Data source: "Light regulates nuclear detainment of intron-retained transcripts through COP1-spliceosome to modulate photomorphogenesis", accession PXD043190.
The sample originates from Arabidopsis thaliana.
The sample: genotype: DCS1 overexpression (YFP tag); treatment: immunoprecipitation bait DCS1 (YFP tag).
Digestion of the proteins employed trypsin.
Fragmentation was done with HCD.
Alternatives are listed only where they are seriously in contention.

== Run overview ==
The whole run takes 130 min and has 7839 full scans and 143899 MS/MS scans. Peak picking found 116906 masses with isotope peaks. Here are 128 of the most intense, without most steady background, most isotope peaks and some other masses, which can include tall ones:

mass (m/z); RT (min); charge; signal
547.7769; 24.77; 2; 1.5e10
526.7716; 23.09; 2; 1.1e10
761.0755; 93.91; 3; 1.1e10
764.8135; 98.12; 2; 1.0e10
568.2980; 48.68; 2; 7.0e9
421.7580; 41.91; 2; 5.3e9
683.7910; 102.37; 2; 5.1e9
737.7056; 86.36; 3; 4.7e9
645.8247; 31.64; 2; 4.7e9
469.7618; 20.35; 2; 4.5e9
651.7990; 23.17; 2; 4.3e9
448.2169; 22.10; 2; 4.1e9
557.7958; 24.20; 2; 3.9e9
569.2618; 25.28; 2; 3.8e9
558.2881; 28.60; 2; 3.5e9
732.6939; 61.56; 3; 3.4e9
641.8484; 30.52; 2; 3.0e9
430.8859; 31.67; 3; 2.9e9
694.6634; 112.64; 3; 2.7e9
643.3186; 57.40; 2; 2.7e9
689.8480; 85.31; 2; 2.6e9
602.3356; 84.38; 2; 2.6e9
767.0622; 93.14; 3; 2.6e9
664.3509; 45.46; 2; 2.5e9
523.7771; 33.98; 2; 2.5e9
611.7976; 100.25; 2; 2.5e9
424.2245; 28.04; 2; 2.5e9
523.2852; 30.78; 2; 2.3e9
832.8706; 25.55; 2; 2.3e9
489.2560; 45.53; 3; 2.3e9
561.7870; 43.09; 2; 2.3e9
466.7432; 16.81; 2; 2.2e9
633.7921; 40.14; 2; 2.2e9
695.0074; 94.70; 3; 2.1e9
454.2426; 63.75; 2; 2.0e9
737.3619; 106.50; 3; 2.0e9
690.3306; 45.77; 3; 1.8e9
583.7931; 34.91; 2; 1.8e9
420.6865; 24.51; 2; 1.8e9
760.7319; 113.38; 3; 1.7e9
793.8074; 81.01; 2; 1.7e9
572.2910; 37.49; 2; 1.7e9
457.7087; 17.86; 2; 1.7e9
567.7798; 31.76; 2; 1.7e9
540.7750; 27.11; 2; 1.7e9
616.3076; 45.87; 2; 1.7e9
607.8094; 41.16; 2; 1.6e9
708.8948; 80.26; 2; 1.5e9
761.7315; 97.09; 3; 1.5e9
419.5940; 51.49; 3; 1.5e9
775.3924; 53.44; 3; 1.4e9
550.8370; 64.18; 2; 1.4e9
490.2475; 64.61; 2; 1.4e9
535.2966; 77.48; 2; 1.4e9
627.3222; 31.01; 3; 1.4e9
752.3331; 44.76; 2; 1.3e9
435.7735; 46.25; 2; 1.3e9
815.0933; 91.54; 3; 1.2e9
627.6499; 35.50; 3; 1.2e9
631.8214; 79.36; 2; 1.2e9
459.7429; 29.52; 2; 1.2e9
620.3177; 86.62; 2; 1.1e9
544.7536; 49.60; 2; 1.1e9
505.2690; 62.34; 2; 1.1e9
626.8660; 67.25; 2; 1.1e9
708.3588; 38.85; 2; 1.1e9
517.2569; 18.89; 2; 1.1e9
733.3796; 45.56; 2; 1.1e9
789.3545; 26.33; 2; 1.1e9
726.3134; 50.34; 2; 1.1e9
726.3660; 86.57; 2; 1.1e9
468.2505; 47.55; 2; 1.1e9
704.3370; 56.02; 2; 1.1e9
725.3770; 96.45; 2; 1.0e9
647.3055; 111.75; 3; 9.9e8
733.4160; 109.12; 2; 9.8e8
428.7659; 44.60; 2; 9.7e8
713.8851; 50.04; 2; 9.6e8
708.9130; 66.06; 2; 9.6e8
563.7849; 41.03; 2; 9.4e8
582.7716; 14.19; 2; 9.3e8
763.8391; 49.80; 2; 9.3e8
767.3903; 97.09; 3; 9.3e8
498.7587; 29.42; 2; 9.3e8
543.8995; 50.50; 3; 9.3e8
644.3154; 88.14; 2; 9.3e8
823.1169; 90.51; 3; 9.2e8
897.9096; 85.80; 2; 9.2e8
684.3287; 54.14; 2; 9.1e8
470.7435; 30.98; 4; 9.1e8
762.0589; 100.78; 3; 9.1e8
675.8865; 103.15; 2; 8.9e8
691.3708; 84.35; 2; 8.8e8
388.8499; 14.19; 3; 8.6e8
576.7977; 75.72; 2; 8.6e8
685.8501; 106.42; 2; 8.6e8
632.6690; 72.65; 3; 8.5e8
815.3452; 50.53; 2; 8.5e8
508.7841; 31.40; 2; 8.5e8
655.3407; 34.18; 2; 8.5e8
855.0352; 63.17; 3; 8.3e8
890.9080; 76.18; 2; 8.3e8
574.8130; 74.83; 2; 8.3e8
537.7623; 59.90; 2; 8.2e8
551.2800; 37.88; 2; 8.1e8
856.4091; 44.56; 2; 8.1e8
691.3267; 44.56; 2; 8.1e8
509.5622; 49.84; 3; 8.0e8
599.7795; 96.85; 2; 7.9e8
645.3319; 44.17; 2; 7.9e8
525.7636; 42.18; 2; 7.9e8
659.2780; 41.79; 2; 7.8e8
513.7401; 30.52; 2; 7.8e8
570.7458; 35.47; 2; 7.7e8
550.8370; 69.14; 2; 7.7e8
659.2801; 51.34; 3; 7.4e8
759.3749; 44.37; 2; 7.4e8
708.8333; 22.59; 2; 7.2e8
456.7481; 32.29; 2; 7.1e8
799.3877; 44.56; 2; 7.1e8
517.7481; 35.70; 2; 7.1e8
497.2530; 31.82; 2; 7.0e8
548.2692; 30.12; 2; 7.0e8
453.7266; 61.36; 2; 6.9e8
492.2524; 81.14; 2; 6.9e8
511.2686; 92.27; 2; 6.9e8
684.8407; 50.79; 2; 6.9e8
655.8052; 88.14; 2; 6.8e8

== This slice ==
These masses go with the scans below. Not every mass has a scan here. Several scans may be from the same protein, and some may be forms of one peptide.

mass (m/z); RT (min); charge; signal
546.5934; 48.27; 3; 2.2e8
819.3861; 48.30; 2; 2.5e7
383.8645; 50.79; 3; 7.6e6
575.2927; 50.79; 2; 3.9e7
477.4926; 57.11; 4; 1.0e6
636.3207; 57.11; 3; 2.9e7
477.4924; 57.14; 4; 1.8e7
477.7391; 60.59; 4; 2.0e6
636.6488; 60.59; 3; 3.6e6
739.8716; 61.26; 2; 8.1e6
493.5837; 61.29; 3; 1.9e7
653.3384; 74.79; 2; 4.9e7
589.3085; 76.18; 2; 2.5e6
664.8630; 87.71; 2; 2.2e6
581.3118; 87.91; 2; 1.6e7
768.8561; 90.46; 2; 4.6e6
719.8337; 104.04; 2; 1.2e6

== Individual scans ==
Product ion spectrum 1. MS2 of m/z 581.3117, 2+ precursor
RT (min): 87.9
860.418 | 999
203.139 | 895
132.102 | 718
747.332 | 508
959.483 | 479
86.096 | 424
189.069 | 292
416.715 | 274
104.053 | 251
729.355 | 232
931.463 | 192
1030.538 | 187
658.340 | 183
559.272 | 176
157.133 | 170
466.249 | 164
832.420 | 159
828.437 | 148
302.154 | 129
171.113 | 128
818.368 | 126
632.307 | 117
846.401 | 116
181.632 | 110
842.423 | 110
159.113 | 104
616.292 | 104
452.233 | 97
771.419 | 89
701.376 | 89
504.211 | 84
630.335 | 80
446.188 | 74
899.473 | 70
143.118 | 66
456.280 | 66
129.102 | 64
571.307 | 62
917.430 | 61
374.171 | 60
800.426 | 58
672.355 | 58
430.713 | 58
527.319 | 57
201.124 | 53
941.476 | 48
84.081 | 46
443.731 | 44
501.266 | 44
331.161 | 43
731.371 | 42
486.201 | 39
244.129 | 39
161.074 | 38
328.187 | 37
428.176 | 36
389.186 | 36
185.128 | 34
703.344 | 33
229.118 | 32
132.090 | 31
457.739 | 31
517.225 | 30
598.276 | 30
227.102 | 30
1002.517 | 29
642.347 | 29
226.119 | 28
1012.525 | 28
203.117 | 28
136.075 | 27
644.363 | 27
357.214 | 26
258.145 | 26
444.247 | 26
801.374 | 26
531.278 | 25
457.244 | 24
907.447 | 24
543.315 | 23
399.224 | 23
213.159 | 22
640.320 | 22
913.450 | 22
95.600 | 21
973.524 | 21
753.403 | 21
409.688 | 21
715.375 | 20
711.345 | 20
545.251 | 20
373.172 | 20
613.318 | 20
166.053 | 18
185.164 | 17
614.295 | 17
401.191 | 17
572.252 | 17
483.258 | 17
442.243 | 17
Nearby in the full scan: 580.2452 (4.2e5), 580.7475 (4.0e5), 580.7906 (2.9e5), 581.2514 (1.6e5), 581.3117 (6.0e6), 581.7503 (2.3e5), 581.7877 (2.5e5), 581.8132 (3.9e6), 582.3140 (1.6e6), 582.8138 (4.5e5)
Peak assignments: 84.08 Imm-K-NH3 | 86.10 Imm-L/I | 104.05 Imm-M | 132.10 y1 | 143.12 int. GL-CO | 161.07 a2 | 171.11 int. GL | 185.13 y2-H2O | 185.16 int. IV-CO | 189.07 b2 | 201.12 int. LS | 203.14 y2 | 213.16 int. IV | 229.12 int. DI | 244.13 int. DK | 258.15 int. GLS | 302.15 b3 | 328.19 int. DIV | 331.16 int. SDK | 357.21 int. KDI | 373.17 int. GLSD | 374.17 b7 2+ | 389.19 b4 | 399.22 int. DIVA | 430.71 b8 2+ | 444.25 int. LSDK | 446.19 int. SDKD | 456.28 int. KDIV | 486.20 b5-H2O | 504.21 b5 | 614.30 b6-H2O | 632.31 b6 | 747.33 b7 | 832.42 a8 | 860.42 b8 | 941.48 b9-H2O | 959.48 b9
Best match: MGLSDKDIVAL [confident, 99%]
Protein: L-ascorbate peroxidase 1, cytosolic (APX1, Q05431) (or a close relative)

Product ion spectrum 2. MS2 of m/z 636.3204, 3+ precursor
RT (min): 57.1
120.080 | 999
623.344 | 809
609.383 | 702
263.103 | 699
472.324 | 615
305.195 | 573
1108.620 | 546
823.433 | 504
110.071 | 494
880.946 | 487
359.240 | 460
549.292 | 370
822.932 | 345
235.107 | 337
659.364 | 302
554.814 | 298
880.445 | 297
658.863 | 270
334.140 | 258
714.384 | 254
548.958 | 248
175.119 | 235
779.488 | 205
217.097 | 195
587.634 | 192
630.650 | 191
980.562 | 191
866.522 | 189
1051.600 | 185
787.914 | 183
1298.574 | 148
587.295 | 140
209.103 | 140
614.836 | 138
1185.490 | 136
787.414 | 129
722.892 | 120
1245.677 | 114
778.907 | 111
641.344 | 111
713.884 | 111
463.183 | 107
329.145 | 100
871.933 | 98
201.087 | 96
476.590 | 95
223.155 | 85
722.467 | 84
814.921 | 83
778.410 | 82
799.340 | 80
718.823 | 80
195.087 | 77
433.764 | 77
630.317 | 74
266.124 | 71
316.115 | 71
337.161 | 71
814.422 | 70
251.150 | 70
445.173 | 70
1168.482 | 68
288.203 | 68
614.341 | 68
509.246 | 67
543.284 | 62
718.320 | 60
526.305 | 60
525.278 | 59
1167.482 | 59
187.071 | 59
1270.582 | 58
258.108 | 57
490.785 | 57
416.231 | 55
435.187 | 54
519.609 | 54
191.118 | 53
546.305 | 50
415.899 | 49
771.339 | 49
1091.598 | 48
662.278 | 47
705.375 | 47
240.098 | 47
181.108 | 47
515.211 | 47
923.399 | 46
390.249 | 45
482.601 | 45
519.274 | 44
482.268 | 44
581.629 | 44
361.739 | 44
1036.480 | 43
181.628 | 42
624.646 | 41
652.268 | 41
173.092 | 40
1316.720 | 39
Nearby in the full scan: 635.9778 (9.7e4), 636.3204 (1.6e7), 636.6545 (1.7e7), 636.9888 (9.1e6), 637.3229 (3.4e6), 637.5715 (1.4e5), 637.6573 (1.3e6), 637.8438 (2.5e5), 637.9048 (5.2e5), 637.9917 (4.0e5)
Peak assignments: 110.07 Imm-H | 120.08 Imm-F | 173.09 int. AE-CO | 175.12 y1 | 181.11 int. AH-CO | 187.07 int. DA | 195.09 int. HG | 201.09 int. AE | 209.10 int. AH | 223.16 int. IH-CO | 235.11 a2 | 240.10 int. EQ-H2O | 251.15 int. IH | 258.11 int. EQ | 263.10 b2 | 266.12 int. AHG | 288.20 y2 | 305.20 y5 2+ | 316.12 int. DAE | 329.15 int. AEQ | 334.14 b3 | 337.16 int. QAH | 359.24 y3 | 361.74 y6 2+ | 390.25 y7 2+ | 433.76 y8 2+ | 435.19 a4 | 445.17 b4-H2O | 463.18 b4 | 472.32 y4 | 482.27 y9-NH3 2+ | 490.79 y9 2+ | 525.28 y15 3+ | 526.31 y10 2+ | 546.31 y11-NH3 2+ | 548.96 y16 3+ | 549.29 y16 3+ isotope | 554.81 y11 2+ | 587.30 y17 3+ | 587.63 y17 3+ isotope | 609.38 y5 | 614.34 y12-H2O 2+ | 614.84 y12-NH3 2+ | 623.34 y12 2+ | 630.32 precursor-H2O 3+ | 630.65 precursor-NH3 3+ | 658.86 y13 2+ | 659.36 y13 2+ isotope | 662.28 b6 | 713.88 y14-H2O 2+ | 714.38 y14-NH3 2+ | 718.32 b14 2+ | 718.82 b14 2+ isotope | 722.47 y6 | 722.89 y14 2+ | 771.34 a7 | 778.41 y15-H2O 2+ | 778.91 y15-NH3 2+ | 779.49 y7 | 787.41 y15 2+ | 787.91 y15 2+ isotope | 799.34 b7 | 814.42 y16-NH3 2+ | 814.92 y16-NH3 2+ isotope | 822.93 y16 2+ | 823.43 y16 2+ isotope | 866.52 y8 | 871.93 y17-NH3 2+ | 880.45 y17 2+ | 880.95 y17 2+ isotope | 980.56 y9 | 1051.60 y10 | 1091.60 y11-NH3 | 1108.62 y11 | 1167.48 b12-H2O | 1168.48 b12-H2O isotope | 1185.49 b12 | 1245.68 y12 | 1270.58 a13 | 1298.57 b13 | 1316.72 y13
Best match: FDAEQAHGANSGIHIALR [confident, 99%]
Protein: L-ascorbate peroxidase 1, cytosolic (APX1, Q05431)

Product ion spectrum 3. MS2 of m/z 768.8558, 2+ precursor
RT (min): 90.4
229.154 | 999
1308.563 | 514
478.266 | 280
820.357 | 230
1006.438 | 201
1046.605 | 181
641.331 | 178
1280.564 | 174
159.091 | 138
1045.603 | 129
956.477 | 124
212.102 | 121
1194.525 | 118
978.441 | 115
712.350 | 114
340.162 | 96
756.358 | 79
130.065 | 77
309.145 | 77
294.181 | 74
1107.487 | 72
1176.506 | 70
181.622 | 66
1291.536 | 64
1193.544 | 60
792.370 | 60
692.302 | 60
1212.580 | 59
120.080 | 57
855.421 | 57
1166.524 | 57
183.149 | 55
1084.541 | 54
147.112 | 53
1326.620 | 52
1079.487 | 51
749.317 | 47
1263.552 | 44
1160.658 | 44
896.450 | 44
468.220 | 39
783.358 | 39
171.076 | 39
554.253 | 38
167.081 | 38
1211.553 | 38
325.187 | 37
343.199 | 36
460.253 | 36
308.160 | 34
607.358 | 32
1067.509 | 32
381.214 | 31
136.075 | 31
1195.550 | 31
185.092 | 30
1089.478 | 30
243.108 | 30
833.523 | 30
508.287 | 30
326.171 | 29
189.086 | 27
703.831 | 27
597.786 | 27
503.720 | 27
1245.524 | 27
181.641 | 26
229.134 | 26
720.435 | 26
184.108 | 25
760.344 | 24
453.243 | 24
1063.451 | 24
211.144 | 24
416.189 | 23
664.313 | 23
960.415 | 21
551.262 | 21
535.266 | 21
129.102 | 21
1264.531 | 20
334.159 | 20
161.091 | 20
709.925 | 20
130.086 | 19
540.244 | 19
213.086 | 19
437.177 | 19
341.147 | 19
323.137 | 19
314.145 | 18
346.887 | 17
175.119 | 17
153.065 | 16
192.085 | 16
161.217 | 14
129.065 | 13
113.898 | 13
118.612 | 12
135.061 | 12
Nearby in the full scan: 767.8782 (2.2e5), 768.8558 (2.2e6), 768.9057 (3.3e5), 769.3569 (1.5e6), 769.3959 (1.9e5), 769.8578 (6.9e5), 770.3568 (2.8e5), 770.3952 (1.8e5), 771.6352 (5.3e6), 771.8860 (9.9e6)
Peak assignments: 120.08 Imm-F | 129.07 int. GA | 159.09 Imm-W | 161.09 int. TS-CO | 171.08 int. TS-H2O | 184.11 int. NP-CO | 189.09 int. TS | 211.14 y2-H2O | 212.10 int. NP | 229.15 y2 | 325.19 y3-H2O | 326.17 y3-NH3 | 343.20 y3 | 416.19 b4 | 503.72 b9 2+ | 554.25 b10 2+ | 692.30 b6 | 749.32 b7 | 760.34 precursor-NH3 2+ | 820.36 b8 | 978.44 a9 | 1006.44 b9 | 1079.49 a10 | 1089.48 b10-H2O | 1107.49 b10 | 1166.52 a11 | 1176.51 b11-H2O | 1194.53 b11 | 1280.56 a12 | 1291.54 b12-NH3 | 1308.56 b12
Best match: DRSGFEGAWTSNPL [confident, 99%]
Protein: L-ascorbate peroxidase 1, cytosolic (APX1, Q05431)

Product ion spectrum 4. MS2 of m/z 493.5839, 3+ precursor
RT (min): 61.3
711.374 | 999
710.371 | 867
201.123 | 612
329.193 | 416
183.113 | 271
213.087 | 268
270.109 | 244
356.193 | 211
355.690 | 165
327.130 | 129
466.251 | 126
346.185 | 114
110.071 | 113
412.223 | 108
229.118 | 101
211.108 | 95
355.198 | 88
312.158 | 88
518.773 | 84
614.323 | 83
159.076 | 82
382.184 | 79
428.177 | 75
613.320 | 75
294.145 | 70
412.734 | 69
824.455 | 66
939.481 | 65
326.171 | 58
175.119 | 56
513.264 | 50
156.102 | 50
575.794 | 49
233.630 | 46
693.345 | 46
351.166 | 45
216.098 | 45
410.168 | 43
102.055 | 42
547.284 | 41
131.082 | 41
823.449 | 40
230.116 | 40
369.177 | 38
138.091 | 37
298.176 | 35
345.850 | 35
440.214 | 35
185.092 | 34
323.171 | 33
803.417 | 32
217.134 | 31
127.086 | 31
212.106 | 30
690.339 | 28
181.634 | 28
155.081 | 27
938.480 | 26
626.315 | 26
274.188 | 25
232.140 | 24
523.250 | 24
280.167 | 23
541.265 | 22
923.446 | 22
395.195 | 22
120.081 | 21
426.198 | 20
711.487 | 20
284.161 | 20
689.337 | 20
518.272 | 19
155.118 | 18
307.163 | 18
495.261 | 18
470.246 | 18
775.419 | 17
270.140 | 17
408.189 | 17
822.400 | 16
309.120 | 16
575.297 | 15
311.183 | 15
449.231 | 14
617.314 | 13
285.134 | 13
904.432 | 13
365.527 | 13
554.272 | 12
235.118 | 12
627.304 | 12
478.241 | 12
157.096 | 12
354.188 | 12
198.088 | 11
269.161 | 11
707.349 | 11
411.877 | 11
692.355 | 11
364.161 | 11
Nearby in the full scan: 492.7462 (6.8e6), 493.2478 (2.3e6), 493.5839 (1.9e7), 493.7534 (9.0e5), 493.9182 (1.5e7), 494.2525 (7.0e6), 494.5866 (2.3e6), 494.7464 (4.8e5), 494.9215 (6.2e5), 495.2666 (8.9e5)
Peak assignments: 102.06 a1 | 110.07 Imm-H | 120.08 Imm-F | 127.09 int. GP-CO | 131.08 int. TG-CO | 155.08 int. GP | 159.08 int. TG | 175.12 y1 | 185.09 int. PD-CO | 198.09 int. TGG-H2O | 201.12 a2 | 211.11 b2-H2O | 213.09 int. PD | 216.10 int. TGG | 229.12 b2 | 232.14 y2 | 233.63 y4 2+ | 235.12 int. HP | 270.11 int. GPD | 285.13 int. FH | 307.16 y5 2+ | 311.18 y3-H2O | 312.16 b3-H2O | 326.17 int. PDI | 327.13 int. GGPD | 329.19 y3 | 355.69 y6 2+ | 369.18 b4-H2O | 426.20 b5-H2O | 466.25 y4 | 513.26 a6 | 518.27 y9 2+ | 523.25 b6-H2O | 541.27 b6 | 575.30 y11 2+ | 613.32 y5 | 693.35 y6-NH3 | 707.35 int. PDIPFH | 710.37 y6 | 823.45 y7 | 938.48 y8
Best match: EVTGGPDIPFHPGR [confident, 99%]
Protein: L-ascorbate peroxidase 1, cytosolic (APX1, Q05431)

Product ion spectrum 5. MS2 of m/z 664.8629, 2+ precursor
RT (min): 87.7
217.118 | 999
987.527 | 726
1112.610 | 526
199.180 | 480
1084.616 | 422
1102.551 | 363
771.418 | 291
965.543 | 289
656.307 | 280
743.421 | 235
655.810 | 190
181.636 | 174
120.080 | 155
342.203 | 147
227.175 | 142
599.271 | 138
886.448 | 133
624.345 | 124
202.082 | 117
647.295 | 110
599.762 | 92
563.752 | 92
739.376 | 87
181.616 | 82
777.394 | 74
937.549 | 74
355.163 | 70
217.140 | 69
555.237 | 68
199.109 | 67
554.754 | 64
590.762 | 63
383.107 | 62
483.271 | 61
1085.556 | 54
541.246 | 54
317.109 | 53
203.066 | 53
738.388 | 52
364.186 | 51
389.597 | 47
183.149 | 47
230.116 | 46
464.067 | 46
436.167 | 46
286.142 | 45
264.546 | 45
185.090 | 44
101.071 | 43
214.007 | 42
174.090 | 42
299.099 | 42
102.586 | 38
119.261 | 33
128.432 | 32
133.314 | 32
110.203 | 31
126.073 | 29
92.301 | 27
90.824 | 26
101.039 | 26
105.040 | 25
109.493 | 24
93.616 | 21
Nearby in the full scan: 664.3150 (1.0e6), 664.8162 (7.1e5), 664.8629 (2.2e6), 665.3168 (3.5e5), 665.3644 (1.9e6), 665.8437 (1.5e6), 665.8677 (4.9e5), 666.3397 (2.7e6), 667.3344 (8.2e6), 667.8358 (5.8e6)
Peak assignments: 101.07 Imm-Q | 120.08 Imm-F | 199.11 y2-H2O | 199.18 a2 | 217.12 y2 | 227.18 b2 | 342.20 b3 | 364.19 y3 | 483.27 b8 2+ | 624.35 int. PIREQ | 771.42 int. PIREQF | 777.39 y6 | 937.55 a8 | 965.54 b8 | 987.53 y8 | 1084.62 a9 | 1102.55 y9 | 1112.61 b9
Best match: LLDPIREQFPT [confident, 98%]
Protein: L-ascorbate peroxidase 1, cytosolic (APX1, Q05431)

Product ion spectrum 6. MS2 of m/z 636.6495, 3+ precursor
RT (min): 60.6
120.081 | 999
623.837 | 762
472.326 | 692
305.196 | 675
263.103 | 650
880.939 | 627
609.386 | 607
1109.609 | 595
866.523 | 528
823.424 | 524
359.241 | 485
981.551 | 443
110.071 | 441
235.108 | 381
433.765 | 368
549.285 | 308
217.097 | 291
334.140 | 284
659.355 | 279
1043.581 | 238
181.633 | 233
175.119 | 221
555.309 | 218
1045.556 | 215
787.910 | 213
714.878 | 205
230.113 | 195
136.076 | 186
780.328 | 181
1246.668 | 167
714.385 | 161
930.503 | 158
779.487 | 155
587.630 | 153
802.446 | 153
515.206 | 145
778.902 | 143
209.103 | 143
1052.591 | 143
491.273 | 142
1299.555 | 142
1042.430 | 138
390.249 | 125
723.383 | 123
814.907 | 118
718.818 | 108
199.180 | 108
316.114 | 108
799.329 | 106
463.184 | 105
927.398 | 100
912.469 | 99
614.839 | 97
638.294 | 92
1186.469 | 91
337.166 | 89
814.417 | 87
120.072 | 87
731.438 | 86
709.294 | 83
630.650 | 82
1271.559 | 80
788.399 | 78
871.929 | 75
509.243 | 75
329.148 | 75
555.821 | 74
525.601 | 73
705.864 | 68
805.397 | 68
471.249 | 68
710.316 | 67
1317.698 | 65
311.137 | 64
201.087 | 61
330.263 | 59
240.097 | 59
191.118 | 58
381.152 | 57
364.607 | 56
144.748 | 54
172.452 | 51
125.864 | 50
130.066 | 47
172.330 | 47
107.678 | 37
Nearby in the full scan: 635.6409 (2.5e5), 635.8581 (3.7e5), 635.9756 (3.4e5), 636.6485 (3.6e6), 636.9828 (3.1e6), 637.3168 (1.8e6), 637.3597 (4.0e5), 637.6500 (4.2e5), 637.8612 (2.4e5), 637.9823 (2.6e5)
Compared with scan 2, this peptide measures about 0.99 Da heavier. Shared peaks include scan 2's y3, y4, y5, y5 2+, y7, y7 2+, y8 and y8 2+. Shifted by that mass, divided by the ion's charge: scan 2's b12 to 1186.47, b13 to 1299.56, b14 2+ to 718.82, y9 to 981.55, y9 2+ to 491.27.
Peak assignments: 110.07 Imm-H | 120.08 Imm-F | 175.12 y1 | 201.09 int. AE | 209.10 int. AH | 235.11 a2 | 263.10 b2 | 305.20 y5 2+ | 311.14 int. AEQ-H2O | 316.11 int. DAE | 329.15 int. AEQ | 334.14 b3 | 359.24 y3 | 381.15 int. HGAN[+0.9840] | 390.25 y7 2+ | 433.77 y8 2+ | 463.18 b4 | 472.33 y4 | 491.27 y9 2+ | 549.29 y16 3+ | 555.31 y11 2+ | 587.63 y17 3+ | 609.39 y5 | 614.84 y12-H2O 2+ | 623.84 y12 2+ | 630.65 precursor-H2O 3+ | 659.36 y13 2+ | 714.39 y14-H2O 2+ | 714.88 y14-NH3 2+ | 718.82 b14 2+ | 723.38 y14 2+ | 778.90 y15-H2O 2+ | 779.49 y7 | 787.91 y15 2+ | 814.42 y16-H2O 2+ | 814.91 y16-NH3 2+ | 823.42 y16 2+ | 866.52 y8 | 871.93 y17-H2O 2+ | 880.94 y17 2+ | 927.40 b9 | 981.55 y9 | 1042.43 b10 | 1052.59 y10 | 1109.61 y11 | 1186.47 b12 | 1246.67 y12 | 1271.56 a13 | 1299.56 b13 | 1317.70 y13
Best match: FDAEQAHGAN[+0.9840]SGIHIALR [confident, 99%]
Protein: L-ascorbate peroxidase 1, cytosolic (APX1, Q05431)

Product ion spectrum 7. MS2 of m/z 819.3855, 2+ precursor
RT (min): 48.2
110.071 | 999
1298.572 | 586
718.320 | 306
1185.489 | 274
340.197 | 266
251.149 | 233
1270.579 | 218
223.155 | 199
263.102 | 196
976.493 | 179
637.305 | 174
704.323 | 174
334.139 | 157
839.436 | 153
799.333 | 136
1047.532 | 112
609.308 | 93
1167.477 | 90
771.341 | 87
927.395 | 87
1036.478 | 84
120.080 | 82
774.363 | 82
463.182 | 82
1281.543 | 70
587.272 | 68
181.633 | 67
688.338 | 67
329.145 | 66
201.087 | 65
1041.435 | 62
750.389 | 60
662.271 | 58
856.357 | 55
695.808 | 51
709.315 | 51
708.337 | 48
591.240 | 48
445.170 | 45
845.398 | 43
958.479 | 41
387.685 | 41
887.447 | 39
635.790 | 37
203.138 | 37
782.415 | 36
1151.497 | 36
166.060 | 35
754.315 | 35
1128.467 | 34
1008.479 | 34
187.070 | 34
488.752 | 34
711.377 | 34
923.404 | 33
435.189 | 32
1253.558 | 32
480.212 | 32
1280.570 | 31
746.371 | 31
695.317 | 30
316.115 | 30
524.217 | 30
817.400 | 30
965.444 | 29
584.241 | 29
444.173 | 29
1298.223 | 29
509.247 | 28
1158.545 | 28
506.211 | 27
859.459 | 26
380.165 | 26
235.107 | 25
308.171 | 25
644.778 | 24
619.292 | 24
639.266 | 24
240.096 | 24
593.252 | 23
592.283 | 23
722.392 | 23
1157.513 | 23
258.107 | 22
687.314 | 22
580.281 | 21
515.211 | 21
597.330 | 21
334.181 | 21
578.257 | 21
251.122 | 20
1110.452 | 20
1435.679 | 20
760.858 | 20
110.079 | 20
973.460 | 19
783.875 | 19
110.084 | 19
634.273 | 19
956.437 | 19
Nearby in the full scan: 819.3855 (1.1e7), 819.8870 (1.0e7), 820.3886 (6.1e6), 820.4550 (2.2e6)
Against scan 2, the neutral mass is about 269.18 Da lighter. Recurring here: scan 2's b2, b3, b4, b6, b7, b12, b13 and b14 2+. Moved by the same mass: scan 2's y4 to 203.14 (y2 here), y5 to 340.20 (y3 here), y8 to 597.33 (y6 here), y9 to 711.38 (y7 here), y10 to 782.42 (y8 here).
Peak assignments: 110.07 Imm-H | 120.08 Imm-F | 187.07 int. DA | 201.09 int. AE | 203.14 y2 | 223.16 int. IH-CO | 235.11 a2 | 240.10 int. EQ-H2O | 251.15 int. IH | 258.11 int. EQ | 263.10 b2 | 308.17 int. GIH | 316.12 int. DAE | 329.15 int. AEQ | 334.14 b3 | 340.20 y3 | 380.17 int. HGAN | 435.19 a4 | 444.17 int. DAEQ | 445.17 b4-H2O | 463.18 b4 | 488.75 y10 2+ | 584.24 b12-H2O 2+ | 591.24 b5 | 593.25 b12 2+ | 597.33 y6 | 662.27 b6 | 688.34 y14 2+ | 709.32 b14-H2O 2+ | 711.38 y7 | 718.32 b14 2+ | 771.34 a7 | 782.42 y8 | 799.33 b7 | 839.44 y9 | 856.36 b8 | 927.40 b9 | 958.48 y10-H2O | 976.49 y10 | 1041.44 b10 | 1047.53 y11 | 1110.45 b11-H2O | 1128.47 b11 | 1167.48 b12-H2O | 1185.49 b12 | 1270.58 a13 | 1280.57 b13-H2O | 1281.54 b13-NH3 | 1298.57 b13
Best match: FDAEQAHGANSGIHIA [confident, 99%]
Protein: L-ascorbate peroxidase 1, cytosolic (APX1, Q05431)

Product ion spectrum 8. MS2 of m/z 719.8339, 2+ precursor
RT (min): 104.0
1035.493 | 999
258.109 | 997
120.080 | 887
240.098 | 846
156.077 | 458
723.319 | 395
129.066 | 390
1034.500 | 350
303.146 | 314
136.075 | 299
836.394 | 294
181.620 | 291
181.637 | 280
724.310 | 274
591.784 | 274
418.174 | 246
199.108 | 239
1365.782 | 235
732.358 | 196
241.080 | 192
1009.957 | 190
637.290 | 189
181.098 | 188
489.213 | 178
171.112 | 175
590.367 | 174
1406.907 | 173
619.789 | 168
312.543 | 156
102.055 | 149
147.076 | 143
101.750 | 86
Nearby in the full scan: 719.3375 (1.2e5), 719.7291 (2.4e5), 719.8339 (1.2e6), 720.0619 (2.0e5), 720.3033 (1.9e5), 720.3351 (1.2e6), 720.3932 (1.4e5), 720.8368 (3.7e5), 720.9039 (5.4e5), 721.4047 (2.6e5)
Peak assignments: 102.06 a1 | 120.08 Imm-F | 156.08 y1 | 171.11 int. PT-CO | 181.10 int. PT-H2O | 199.11 int. PT | 240.10 b2-H2O | 241.08 b2-NH3 | 258.11 b2 | 303.15 y2 | 418.17 y3 | 489.21 y4 | 723.32 y6 | 836.39 y7 | 1034.50 y9
Best match: EQFPTISFADFH [confident, 99%]
Protein: L-ascorbate peroxidase 1, cytosolic (APX1, Q05431)

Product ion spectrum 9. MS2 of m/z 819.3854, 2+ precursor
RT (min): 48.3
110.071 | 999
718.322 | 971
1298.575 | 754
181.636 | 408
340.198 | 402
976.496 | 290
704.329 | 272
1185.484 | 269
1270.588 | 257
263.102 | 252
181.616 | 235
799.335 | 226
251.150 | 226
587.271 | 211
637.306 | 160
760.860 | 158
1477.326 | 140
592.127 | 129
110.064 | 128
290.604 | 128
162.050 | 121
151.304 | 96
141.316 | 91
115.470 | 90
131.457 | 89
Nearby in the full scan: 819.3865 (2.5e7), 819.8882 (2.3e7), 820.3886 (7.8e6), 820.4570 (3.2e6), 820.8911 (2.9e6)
Same precursor as scan 7 and at about the same time. Recurring here: scan 7's b2, b7, b12, b13, b14 2+, y3 and y10.
Peak assignments: 110.07 Imm-H | 251.15 int. IH | 263.10 b2 | 340.20 y3 | 718.32 b14 2+ | 799.34 b7 | 976.50 y10 | 1185.48 b12 | 1270.59 a13 | 1298.58 b13
Best match: FDAEQAHGANSGIHIA [fairly confident, 90%]
Protein: L-ascorbate peroxidase 1, cytosolic (APX1, Q05431)

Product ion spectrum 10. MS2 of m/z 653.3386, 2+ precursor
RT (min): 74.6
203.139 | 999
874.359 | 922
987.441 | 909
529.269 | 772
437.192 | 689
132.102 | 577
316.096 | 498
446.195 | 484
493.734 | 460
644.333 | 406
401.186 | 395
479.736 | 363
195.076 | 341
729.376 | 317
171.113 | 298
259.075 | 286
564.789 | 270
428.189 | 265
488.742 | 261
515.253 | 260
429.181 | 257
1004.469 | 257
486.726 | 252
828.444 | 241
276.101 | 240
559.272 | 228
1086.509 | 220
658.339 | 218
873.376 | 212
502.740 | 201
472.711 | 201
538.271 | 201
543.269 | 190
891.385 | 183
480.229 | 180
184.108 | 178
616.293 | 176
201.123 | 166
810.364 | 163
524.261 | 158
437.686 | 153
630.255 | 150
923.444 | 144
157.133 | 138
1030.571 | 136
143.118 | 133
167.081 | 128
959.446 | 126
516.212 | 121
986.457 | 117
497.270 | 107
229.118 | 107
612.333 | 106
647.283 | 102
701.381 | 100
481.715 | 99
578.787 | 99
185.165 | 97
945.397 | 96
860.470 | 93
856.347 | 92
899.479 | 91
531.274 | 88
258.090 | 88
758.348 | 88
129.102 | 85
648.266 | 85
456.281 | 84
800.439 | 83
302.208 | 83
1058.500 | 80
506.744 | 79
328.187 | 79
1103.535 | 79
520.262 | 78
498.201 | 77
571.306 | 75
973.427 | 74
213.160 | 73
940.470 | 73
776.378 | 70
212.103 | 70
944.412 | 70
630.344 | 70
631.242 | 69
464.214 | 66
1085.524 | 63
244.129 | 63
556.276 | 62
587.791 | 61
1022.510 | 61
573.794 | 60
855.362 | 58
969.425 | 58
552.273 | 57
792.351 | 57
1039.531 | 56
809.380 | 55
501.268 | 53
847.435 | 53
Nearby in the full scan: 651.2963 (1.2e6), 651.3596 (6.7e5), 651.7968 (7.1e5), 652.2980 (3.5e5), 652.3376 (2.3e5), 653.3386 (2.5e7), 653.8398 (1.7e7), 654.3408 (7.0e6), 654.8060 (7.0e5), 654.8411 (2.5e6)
Against scan 1, this peptide measures about 144.05 Da heavier. Shared peaks include scan 1's y1 and y2. Shifted by that mass, divided by the ion's charge: that scan's b5 to 648.27 (b6 here), b7 to 891.39 (b8 here), b7 2+ to 446.20 (b8 2+ here), b8 to 1004.47 (b9 here), b8 2+ to 502.74 (b9 2+ here).
Peak assignments: 132.10 y1 | 143.12 int. GL-CO | 171.11 int. GL | 185.17 int. IV-CO | 201.12 int. LS | 203.14 y2 | 212.10 b2-CH4SO | 213.16 int. IV | 229.12 int. DI | 244.13 int. DK | 258.09 b2-H2O | 259.08 b2-NH3 | 276.10 b2 | 302.21 y3 | 316.10 b3-NH3 | 328.19 int. DIV | 429.18 b4-NH3 | 437.19 b8-H2O 2+ | 437.69 b8-NH3 2+ | 446.20 b8 2+ | 456.28 int. KDIV | 493.73 b9-H2O 2+ | 502.74 b9 2+ | 516.21 b5-NH3 | 543.27 b10-H2O 2+ | 552.27 b10 2+ | 578.79 b11-H2O 2+ | 587.79 b11 2+ | 630.26 b6-H2O | 631.24 b6-NH3 | 644.33 precursor-H2O 2+ | 648.27 b6 | 758.35 b7-H2O | 860.47 y8 | 873.38 b8-H2O | 874.36 b8-NH3 | 891.39 b8 | 940.47 b9-CH4SO | 986.46 b9-H2O | 987.44 b9-NH3 | 1004.47 b9 | 1030.57 y10 | 1085.52 b10-H2O | 1086.51 b10-NH3 | 1103.54 b10
Best match: QM[+15.9949]GLSDKDIVAL [confident, 99%]
Protein: L-ascorbate peroxidase 1, cytosolic (APX1, Q05431)

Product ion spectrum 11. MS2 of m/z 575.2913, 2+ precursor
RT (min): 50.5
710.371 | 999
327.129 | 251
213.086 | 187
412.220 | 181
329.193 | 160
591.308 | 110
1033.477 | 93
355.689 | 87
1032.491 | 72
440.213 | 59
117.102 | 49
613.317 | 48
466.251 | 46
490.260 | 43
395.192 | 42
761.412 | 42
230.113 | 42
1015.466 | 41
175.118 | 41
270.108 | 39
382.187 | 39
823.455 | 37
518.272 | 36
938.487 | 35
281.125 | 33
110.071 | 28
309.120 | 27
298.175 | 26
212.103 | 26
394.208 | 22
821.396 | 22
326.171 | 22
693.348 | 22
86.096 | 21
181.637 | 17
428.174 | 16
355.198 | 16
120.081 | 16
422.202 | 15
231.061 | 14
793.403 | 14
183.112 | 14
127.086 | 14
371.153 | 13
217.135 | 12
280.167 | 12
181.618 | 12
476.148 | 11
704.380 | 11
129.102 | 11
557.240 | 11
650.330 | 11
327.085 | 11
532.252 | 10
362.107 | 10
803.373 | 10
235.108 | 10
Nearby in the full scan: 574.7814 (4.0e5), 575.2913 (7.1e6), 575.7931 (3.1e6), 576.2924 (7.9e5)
Against scan 4, this peptide measures about 329.16 Da lighter. Shared peaks include scan 4's y3, y4, y5, y6, y6 2+, y7, y8 and y9 2+. Moved by the same mass: scan 4's b6 to 212.10 (b3 here).
Peak assignments: 86.10 Imm-L/I | 110.07 Imm-H | 120.08 Imm-F | 175.12 y1 | 212.10 b3 | 213.09 int. PD | 270.11 int. GPD | 309.12 b4-H2O | 326.17 int. PDI | 327.13 b4 | 329.19 y3 | 355.69 y6 2+ | 382.19 int. PFH | 412.22 a5 | 422.20 b5-H2O | 440.21 b5 | 466.25 y4 | 518.27 y9 2+ | 613.32 y5 | 693.35 y6-NH3 | 710.37 y6 | 821.40 b8 | 823.46 y7 | 938.49 y8
Best match: GGPDIPFHPGR [confident, 99%]
Protein: L-ascorbate peroxidase 1, cytosolic (APX1, Q05431)

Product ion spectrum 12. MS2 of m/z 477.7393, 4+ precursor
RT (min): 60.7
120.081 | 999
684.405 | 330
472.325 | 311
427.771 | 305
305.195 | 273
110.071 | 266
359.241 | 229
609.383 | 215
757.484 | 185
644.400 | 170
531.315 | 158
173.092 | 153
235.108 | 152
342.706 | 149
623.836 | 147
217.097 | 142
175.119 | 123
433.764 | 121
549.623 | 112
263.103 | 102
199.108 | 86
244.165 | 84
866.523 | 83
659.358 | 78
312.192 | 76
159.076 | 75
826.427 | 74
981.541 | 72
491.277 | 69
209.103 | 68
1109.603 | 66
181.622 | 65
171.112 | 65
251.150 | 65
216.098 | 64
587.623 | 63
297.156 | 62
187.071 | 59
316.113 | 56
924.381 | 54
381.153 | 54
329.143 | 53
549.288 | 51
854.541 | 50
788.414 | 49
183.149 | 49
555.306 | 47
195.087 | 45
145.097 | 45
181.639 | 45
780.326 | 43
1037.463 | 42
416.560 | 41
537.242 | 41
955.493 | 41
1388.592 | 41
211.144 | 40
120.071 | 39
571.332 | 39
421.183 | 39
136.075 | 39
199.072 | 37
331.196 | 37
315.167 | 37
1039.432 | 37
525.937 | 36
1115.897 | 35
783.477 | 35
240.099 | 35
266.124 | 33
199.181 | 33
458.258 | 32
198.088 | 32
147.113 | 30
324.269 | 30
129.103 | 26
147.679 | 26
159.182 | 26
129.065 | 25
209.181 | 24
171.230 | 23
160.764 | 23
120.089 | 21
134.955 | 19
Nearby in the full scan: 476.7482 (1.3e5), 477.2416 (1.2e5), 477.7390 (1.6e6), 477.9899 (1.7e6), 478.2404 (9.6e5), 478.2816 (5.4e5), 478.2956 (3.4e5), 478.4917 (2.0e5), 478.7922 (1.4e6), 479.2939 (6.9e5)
Same neutral mass as scan 6, in a different charge state and at about the same time. Shared peaks include that scan's y9, y9 2+, y11, y11 2+, y12 2+, y13 2+, y16 3+ and y17 3+.
Peak assignments: 110.07 Imm-H | 120.08 Imm-F | 129.07 int. GA | 159.08 int. DA-CO | 171.11 int. GI | 175.12 y1 | 187.07 int. DA | 195.09 int. HG | 209.10 int. AH | 235.11 a2 | 251.15 int. IH | 263.10 b2 | 266.12 int. AHG | 305.20 y5 2+ | 316.11 int. DAE | 359.24 y3 | 381.15 int. HGAN[+0.9840] | 433.76 y8 2+ | 472.33 y4 | 491.28 y9 2+ | 549.29 y16 3+ | 555.31 y11 2+ | 587.62 y17 3+ | 609.38 y5 | 623.84 y12 2+ | 659.36 y13 2+ | 866.52 y8 | 981.54 y9 | 1109.60 y11
Best match: FDAEQAHGAN[+0.9840]SGIHIALR [confident, 99%]
Protein: L-ascorbate peroxidase 1, cytosolic (APX1, Q05431)

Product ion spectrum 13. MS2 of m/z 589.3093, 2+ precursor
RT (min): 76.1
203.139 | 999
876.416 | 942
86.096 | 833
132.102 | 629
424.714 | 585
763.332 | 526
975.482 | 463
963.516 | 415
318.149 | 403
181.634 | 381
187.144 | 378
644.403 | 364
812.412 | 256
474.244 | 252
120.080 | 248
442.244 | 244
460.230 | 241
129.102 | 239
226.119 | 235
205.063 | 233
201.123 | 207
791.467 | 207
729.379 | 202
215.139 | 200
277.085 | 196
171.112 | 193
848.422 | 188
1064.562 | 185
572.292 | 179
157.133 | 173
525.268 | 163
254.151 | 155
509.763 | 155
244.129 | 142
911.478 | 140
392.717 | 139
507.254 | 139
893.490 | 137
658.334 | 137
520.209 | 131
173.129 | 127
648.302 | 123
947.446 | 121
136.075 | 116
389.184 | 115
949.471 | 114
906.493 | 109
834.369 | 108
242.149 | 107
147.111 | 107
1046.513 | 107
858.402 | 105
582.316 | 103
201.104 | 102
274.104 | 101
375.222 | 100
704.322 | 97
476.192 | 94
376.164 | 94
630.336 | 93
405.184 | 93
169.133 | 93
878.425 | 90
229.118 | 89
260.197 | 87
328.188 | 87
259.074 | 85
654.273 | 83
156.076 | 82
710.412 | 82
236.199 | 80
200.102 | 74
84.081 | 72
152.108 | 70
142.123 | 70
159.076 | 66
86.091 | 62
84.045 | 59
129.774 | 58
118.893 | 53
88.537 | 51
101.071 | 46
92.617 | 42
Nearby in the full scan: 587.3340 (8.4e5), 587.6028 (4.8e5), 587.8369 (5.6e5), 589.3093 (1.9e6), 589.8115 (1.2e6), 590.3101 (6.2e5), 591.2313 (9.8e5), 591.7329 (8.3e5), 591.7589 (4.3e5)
Against scan 1, this peptide measures about 16.00 Da heavier. Recurring here: scan 1's y1 and y2. Shifted by that mass: that scan's b2 to 205.06, b3 to 318.15, b4 to 405.18, b5 to 520.21, b6 to 648.30.
Peak assignments: 84.08 Imm-K-NH3 | 86.10 Imm-L/I | 132.10 y1 | 203.14 y2 | 205.06 b2 | 254.15 b3-CH4SO | 318.15 b3 | 328.19 int. DIV | 405.18 b4 | 520.21 b5 | 648.30 b6 | 763.33 b7 | 812.41 b8-CH4SO | 848.42 a8 | 858.40 b8-H2O | 876.42 b8 | 911.48 b9-CH4SO | 975.48 b9 | 1046.51 b10
Best match: M[+15.9949]GLSDKDIVAL [confident, 99%]
Protein: L-ascorbate peroxidase 1, cytosolic (APX1, Q05431) (or a close relative)

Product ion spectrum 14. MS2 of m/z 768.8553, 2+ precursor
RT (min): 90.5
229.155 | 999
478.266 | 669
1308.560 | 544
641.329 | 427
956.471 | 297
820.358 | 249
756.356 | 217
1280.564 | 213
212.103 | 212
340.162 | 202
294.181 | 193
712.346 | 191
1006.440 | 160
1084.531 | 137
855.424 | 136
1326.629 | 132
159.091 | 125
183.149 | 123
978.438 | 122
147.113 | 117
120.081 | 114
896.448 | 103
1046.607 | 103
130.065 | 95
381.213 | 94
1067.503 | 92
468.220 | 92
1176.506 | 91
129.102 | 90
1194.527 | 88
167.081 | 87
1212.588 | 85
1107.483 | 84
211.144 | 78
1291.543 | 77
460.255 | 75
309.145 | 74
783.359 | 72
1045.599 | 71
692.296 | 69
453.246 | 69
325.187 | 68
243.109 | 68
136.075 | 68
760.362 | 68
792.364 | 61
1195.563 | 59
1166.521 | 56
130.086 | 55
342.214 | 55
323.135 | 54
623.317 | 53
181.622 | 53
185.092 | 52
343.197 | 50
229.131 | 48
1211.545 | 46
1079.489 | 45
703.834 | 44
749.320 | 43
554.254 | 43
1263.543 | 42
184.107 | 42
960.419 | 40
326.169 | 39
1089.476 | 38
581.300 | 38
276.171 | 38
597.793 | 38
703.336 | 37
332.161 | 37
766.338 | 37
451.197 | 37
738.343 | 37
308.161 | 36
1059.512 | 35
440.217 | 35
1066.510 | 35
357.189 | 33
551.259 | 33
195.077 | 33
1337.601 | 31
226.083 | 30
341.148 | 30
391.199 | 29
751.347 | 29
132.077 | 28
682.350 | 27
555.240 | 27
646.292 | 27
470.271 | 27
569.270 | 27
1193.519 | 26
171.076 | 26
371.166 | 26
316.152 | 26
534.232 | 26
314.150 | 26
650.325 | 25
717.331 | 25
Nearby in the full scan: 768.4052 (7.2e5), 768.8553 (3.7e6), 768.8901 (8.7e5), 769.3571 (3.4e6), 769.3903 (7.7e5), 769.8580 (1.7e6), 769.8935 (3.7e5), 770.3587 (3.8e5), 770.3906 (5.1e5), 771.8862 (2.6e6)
The same precursor as scan 3 and at about the same time. Shared peaks include scan 3's b7, b8, b9, b10, b11, b12, y2 and y3.
Peak assignments: 120.08 Imm-F | 159.09 Imm-W | 211.14 y2-H2O | 229.16 y2 | 325.19 y3-H2O | 326.17 y3-NH3 | 343.20 y3 | 692.30 b6 | 749.32 b7 | 792.36 a8 | 820.36 b8 | 978.44 a9 | 1006.44 b9 | 1079.49 a10 | 1089.48 b10-H2O | 1107.48 b10 | 1166.52 a11 | 1176.51 b11-H2O | 1194.53 b11 | 1280.56 a12 | 1291.54 b12-NH3 | 1308.56 b12
Best match: DRSGFEGAWTSNPL [confident, 99%]
Protein: L-ascorbate peroxidase 1, cytosolic (APX1, Q05431)

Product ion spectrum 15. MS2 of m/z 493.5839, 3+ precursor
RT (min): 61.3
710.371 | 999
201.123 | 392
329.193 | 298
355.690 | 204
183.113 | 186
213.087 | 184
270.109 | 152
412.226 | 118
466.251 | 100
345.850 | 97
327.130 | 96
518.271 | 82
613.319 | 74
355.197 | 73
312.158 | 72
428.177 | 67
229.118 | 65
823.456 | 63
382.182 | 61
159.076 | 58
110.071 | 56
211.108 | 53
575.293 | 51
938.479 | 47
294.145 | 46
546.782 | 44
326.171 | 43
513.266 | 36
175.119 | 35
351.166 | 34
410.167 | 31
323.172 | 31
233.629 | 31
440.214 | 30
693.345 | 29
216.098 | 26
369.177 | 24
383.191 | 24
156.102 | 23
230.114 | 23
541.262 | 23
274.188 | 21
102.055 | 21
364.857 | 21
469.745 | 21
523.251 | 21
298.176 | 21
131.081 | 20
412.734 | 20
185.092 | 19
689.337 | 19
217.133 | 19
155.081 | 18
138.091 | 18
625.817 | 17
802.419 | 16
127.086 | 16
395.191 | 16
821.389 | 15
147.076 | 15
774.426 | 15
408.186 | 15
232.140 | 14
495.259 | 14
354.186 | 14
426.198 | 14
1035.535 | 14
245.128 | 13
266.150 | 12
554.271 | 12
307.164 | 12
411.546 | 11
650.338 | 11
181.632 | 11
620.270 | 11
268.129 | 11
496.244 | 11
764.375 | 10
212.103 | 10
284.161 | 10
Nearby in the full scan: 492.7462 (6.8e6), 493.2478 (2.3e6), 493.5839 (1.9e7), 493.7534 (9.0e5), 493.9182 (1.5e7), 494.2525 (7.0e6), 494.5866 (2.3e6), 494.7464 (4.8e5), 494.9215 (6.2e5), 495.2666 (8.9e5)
The same precursor as scan 4 and at about the same time. Recurring here: scan 4's y5, y5 2+, y6, y6 2+, y7, y8, y9 2+ and y11 2+.
Peak assignments: 102.06 a1 | 110.07 Imm-H | 127.09 int. GP-CO | 131.08 int. TG-CO | 155.08 int. GP | 159.08 int. TG | 175.12 y1 | 185.09 int. PD-CO | 201.12 a2 | 211.11 b2-H2O | 212.10 int. GGP | 213.09 int. PD | 216.10 int. TGG | 217.13 int. PF-CO | 229.12 b2 | 232.14 y2 | 233.63 y4 2+ | 245.13 int. PF | 270.11 int. GPD | 307.16 y5 2+ | 312.16 b3-H2O | 326.17 int. PDI | 327.13 int. GGPD | 329.19 y3 | 355.69 y6 2+ | 369.18 b4-H2O | 383.19 int. GPDI | 426.20 b5-H2O | 466.25 y4 | 469.75 y8 2+ | 513.27 a6 | 518.27 y9 2+ | 523.25 b6-H2O | 541.26 b6 | 546.78 y10 2+ | 575.29 y11 2+ | 613.32 y5 | 625.82 y12 2+ | 693.35 y6-NH3 | 710.37 y6 | 823.46 y7 | 938.48 y8 | 1035.54 y9
Best match: EVTGGPDIPFHPGR [confident, 99%]
Protein: L-ascorbate peroxidase 1, cytosolic (APX1, Q05431)

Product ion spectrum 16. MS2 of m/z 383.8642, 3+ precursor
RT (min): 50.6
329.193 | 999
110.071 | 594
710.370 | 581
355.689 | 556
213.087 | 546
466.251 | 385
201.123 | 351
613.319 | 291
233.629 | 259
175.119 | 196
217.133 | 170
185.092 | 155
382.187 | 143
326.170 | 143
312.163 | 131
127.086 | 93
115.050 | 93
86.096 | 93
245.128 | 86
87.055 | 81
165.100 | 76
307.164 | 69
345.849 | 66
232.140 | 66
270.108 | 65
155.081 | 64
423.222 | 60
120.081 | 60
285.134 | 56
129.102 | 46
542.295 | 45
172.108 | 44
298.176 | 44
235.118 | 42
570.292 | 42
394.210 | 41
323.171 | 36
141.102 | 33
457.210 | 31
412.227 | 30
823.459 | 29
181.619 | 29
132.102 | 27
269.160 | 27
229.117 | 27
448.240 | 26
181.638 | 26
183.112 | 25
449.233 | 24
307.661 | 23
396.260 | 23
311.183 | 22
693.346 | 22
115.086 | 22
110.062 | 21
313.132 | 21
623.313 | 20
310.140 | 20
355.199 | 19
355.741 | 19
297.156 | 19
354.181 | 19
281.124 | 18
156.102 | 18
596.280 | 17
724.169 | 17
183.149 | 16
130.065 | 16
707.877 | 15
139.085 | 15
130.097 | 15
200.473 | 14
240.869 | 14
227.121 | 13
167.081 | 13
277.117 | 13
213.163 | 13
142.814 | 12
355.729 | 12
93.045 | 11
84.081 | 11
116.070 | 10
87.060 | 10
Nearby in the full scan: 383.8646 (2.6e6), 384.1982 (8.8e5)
The same neutral mass as scan 11, at another charge and at about the same time. Shared peaks include scan 11's y1, y3, y4, y5, y6, y6 2+ and y7.
Peak assignments: 86.10 Imm-L/I | 87.06 a2 | 110.07 Imm-H | 115.05 b2 | 120.08 Imm-F | 127.09 int. GP-CO | 155.08 int. GP | 165.10 y3 2+ | 175.12 y1 | 185.09 int. PD-CO | 201.12 int. DI-CO | 213.09 int. PD | 217.13 int. PF-CO | 229.12 int. DI | 232.14 y2 | 233.63 y4 2+ | 235.12 int. HP | 245.13 int. PF | 270.11 int. GPD | 285.13 int. FH | 307.16 y5 2+ | 311.18 y3-H2O | 312.16 y3-NH3 | 326.17 int. PDI | 329.19 y3 | 345.85 y9 3+ | 355.69 y6 2+ | 382.19 int. PFH | 412.23 y7 2+ | 423.22 int. PDIP | 448.24 y4-H2O | 466.25 y4 | 570.29 int. PDIPF | 613.32 y5 | 693.35 y6-NH3 | 710.37 y6 | 823.46 y7
Best match: GGPDIPFHPGR [confident, 99%]
Protein: L-ascorbate peroxidase 1, cytosolic (APX1, Q05431)

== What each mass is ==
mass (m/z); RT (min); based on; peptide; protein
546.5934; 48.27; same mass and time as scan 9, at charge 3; FDAEQAHGANSGIHIA; APX1
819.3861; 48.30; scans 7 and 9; FDAEQAHGANSGIHIA; APX1
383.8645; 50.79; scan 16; GGPDIPFHPGR; APX1
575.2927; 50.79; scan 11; GGPDIPFHPGR; APX1
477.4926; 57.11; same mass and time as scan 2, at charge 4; FDAEQAHGANSGIHIALR; APX1
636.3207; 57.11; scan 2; FDAEQAHGANSGIHIALR; APX1
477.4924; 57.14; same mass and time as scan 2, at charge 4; FDAEQAHGANSGIHIALR; APX1
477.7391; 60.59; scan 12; FDAEQAHGAN[+0.9840]SGIHIALR; APX1
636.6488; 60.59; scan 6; FDAEQAHGAN[+0.9840]SGIHIALR; APX1
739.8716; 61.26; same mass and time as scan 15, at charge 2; EVTGGPDIPFHPGR; APX1
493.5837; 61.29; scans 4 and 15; EVTGGPDIPFHPGR; APX1
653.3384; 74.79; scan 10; QM[+15.9949]GLSDKDIVAL; APX1
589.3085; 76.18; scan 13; M[+15.9949]GLSDKDIVAL; APX1 (or a close relative)
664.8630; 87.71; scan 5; LLDPIREQFPT; APX1
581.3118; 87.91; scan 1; MGLSDKDIVAL; APX1 (or a close relative)
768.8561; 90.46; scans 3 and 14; DRSGFEGAWTSNPL; APX1
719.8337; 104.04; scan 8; EQFPTISFADFH; APX1

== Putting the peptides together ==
- Scans 1, 2, 3, 4, 5, 6, 7, 8, 9, 10, 11, 12, 13, 14, 15 and 16: 9 peptides of L-ascorbate peroxidase 1, cytosolic (APX1, Q05431). These scans cover residues 62-97, 106-119, 148-159 and 171-184 of its 250 residues. 1 of the peptides could also come from a close relative.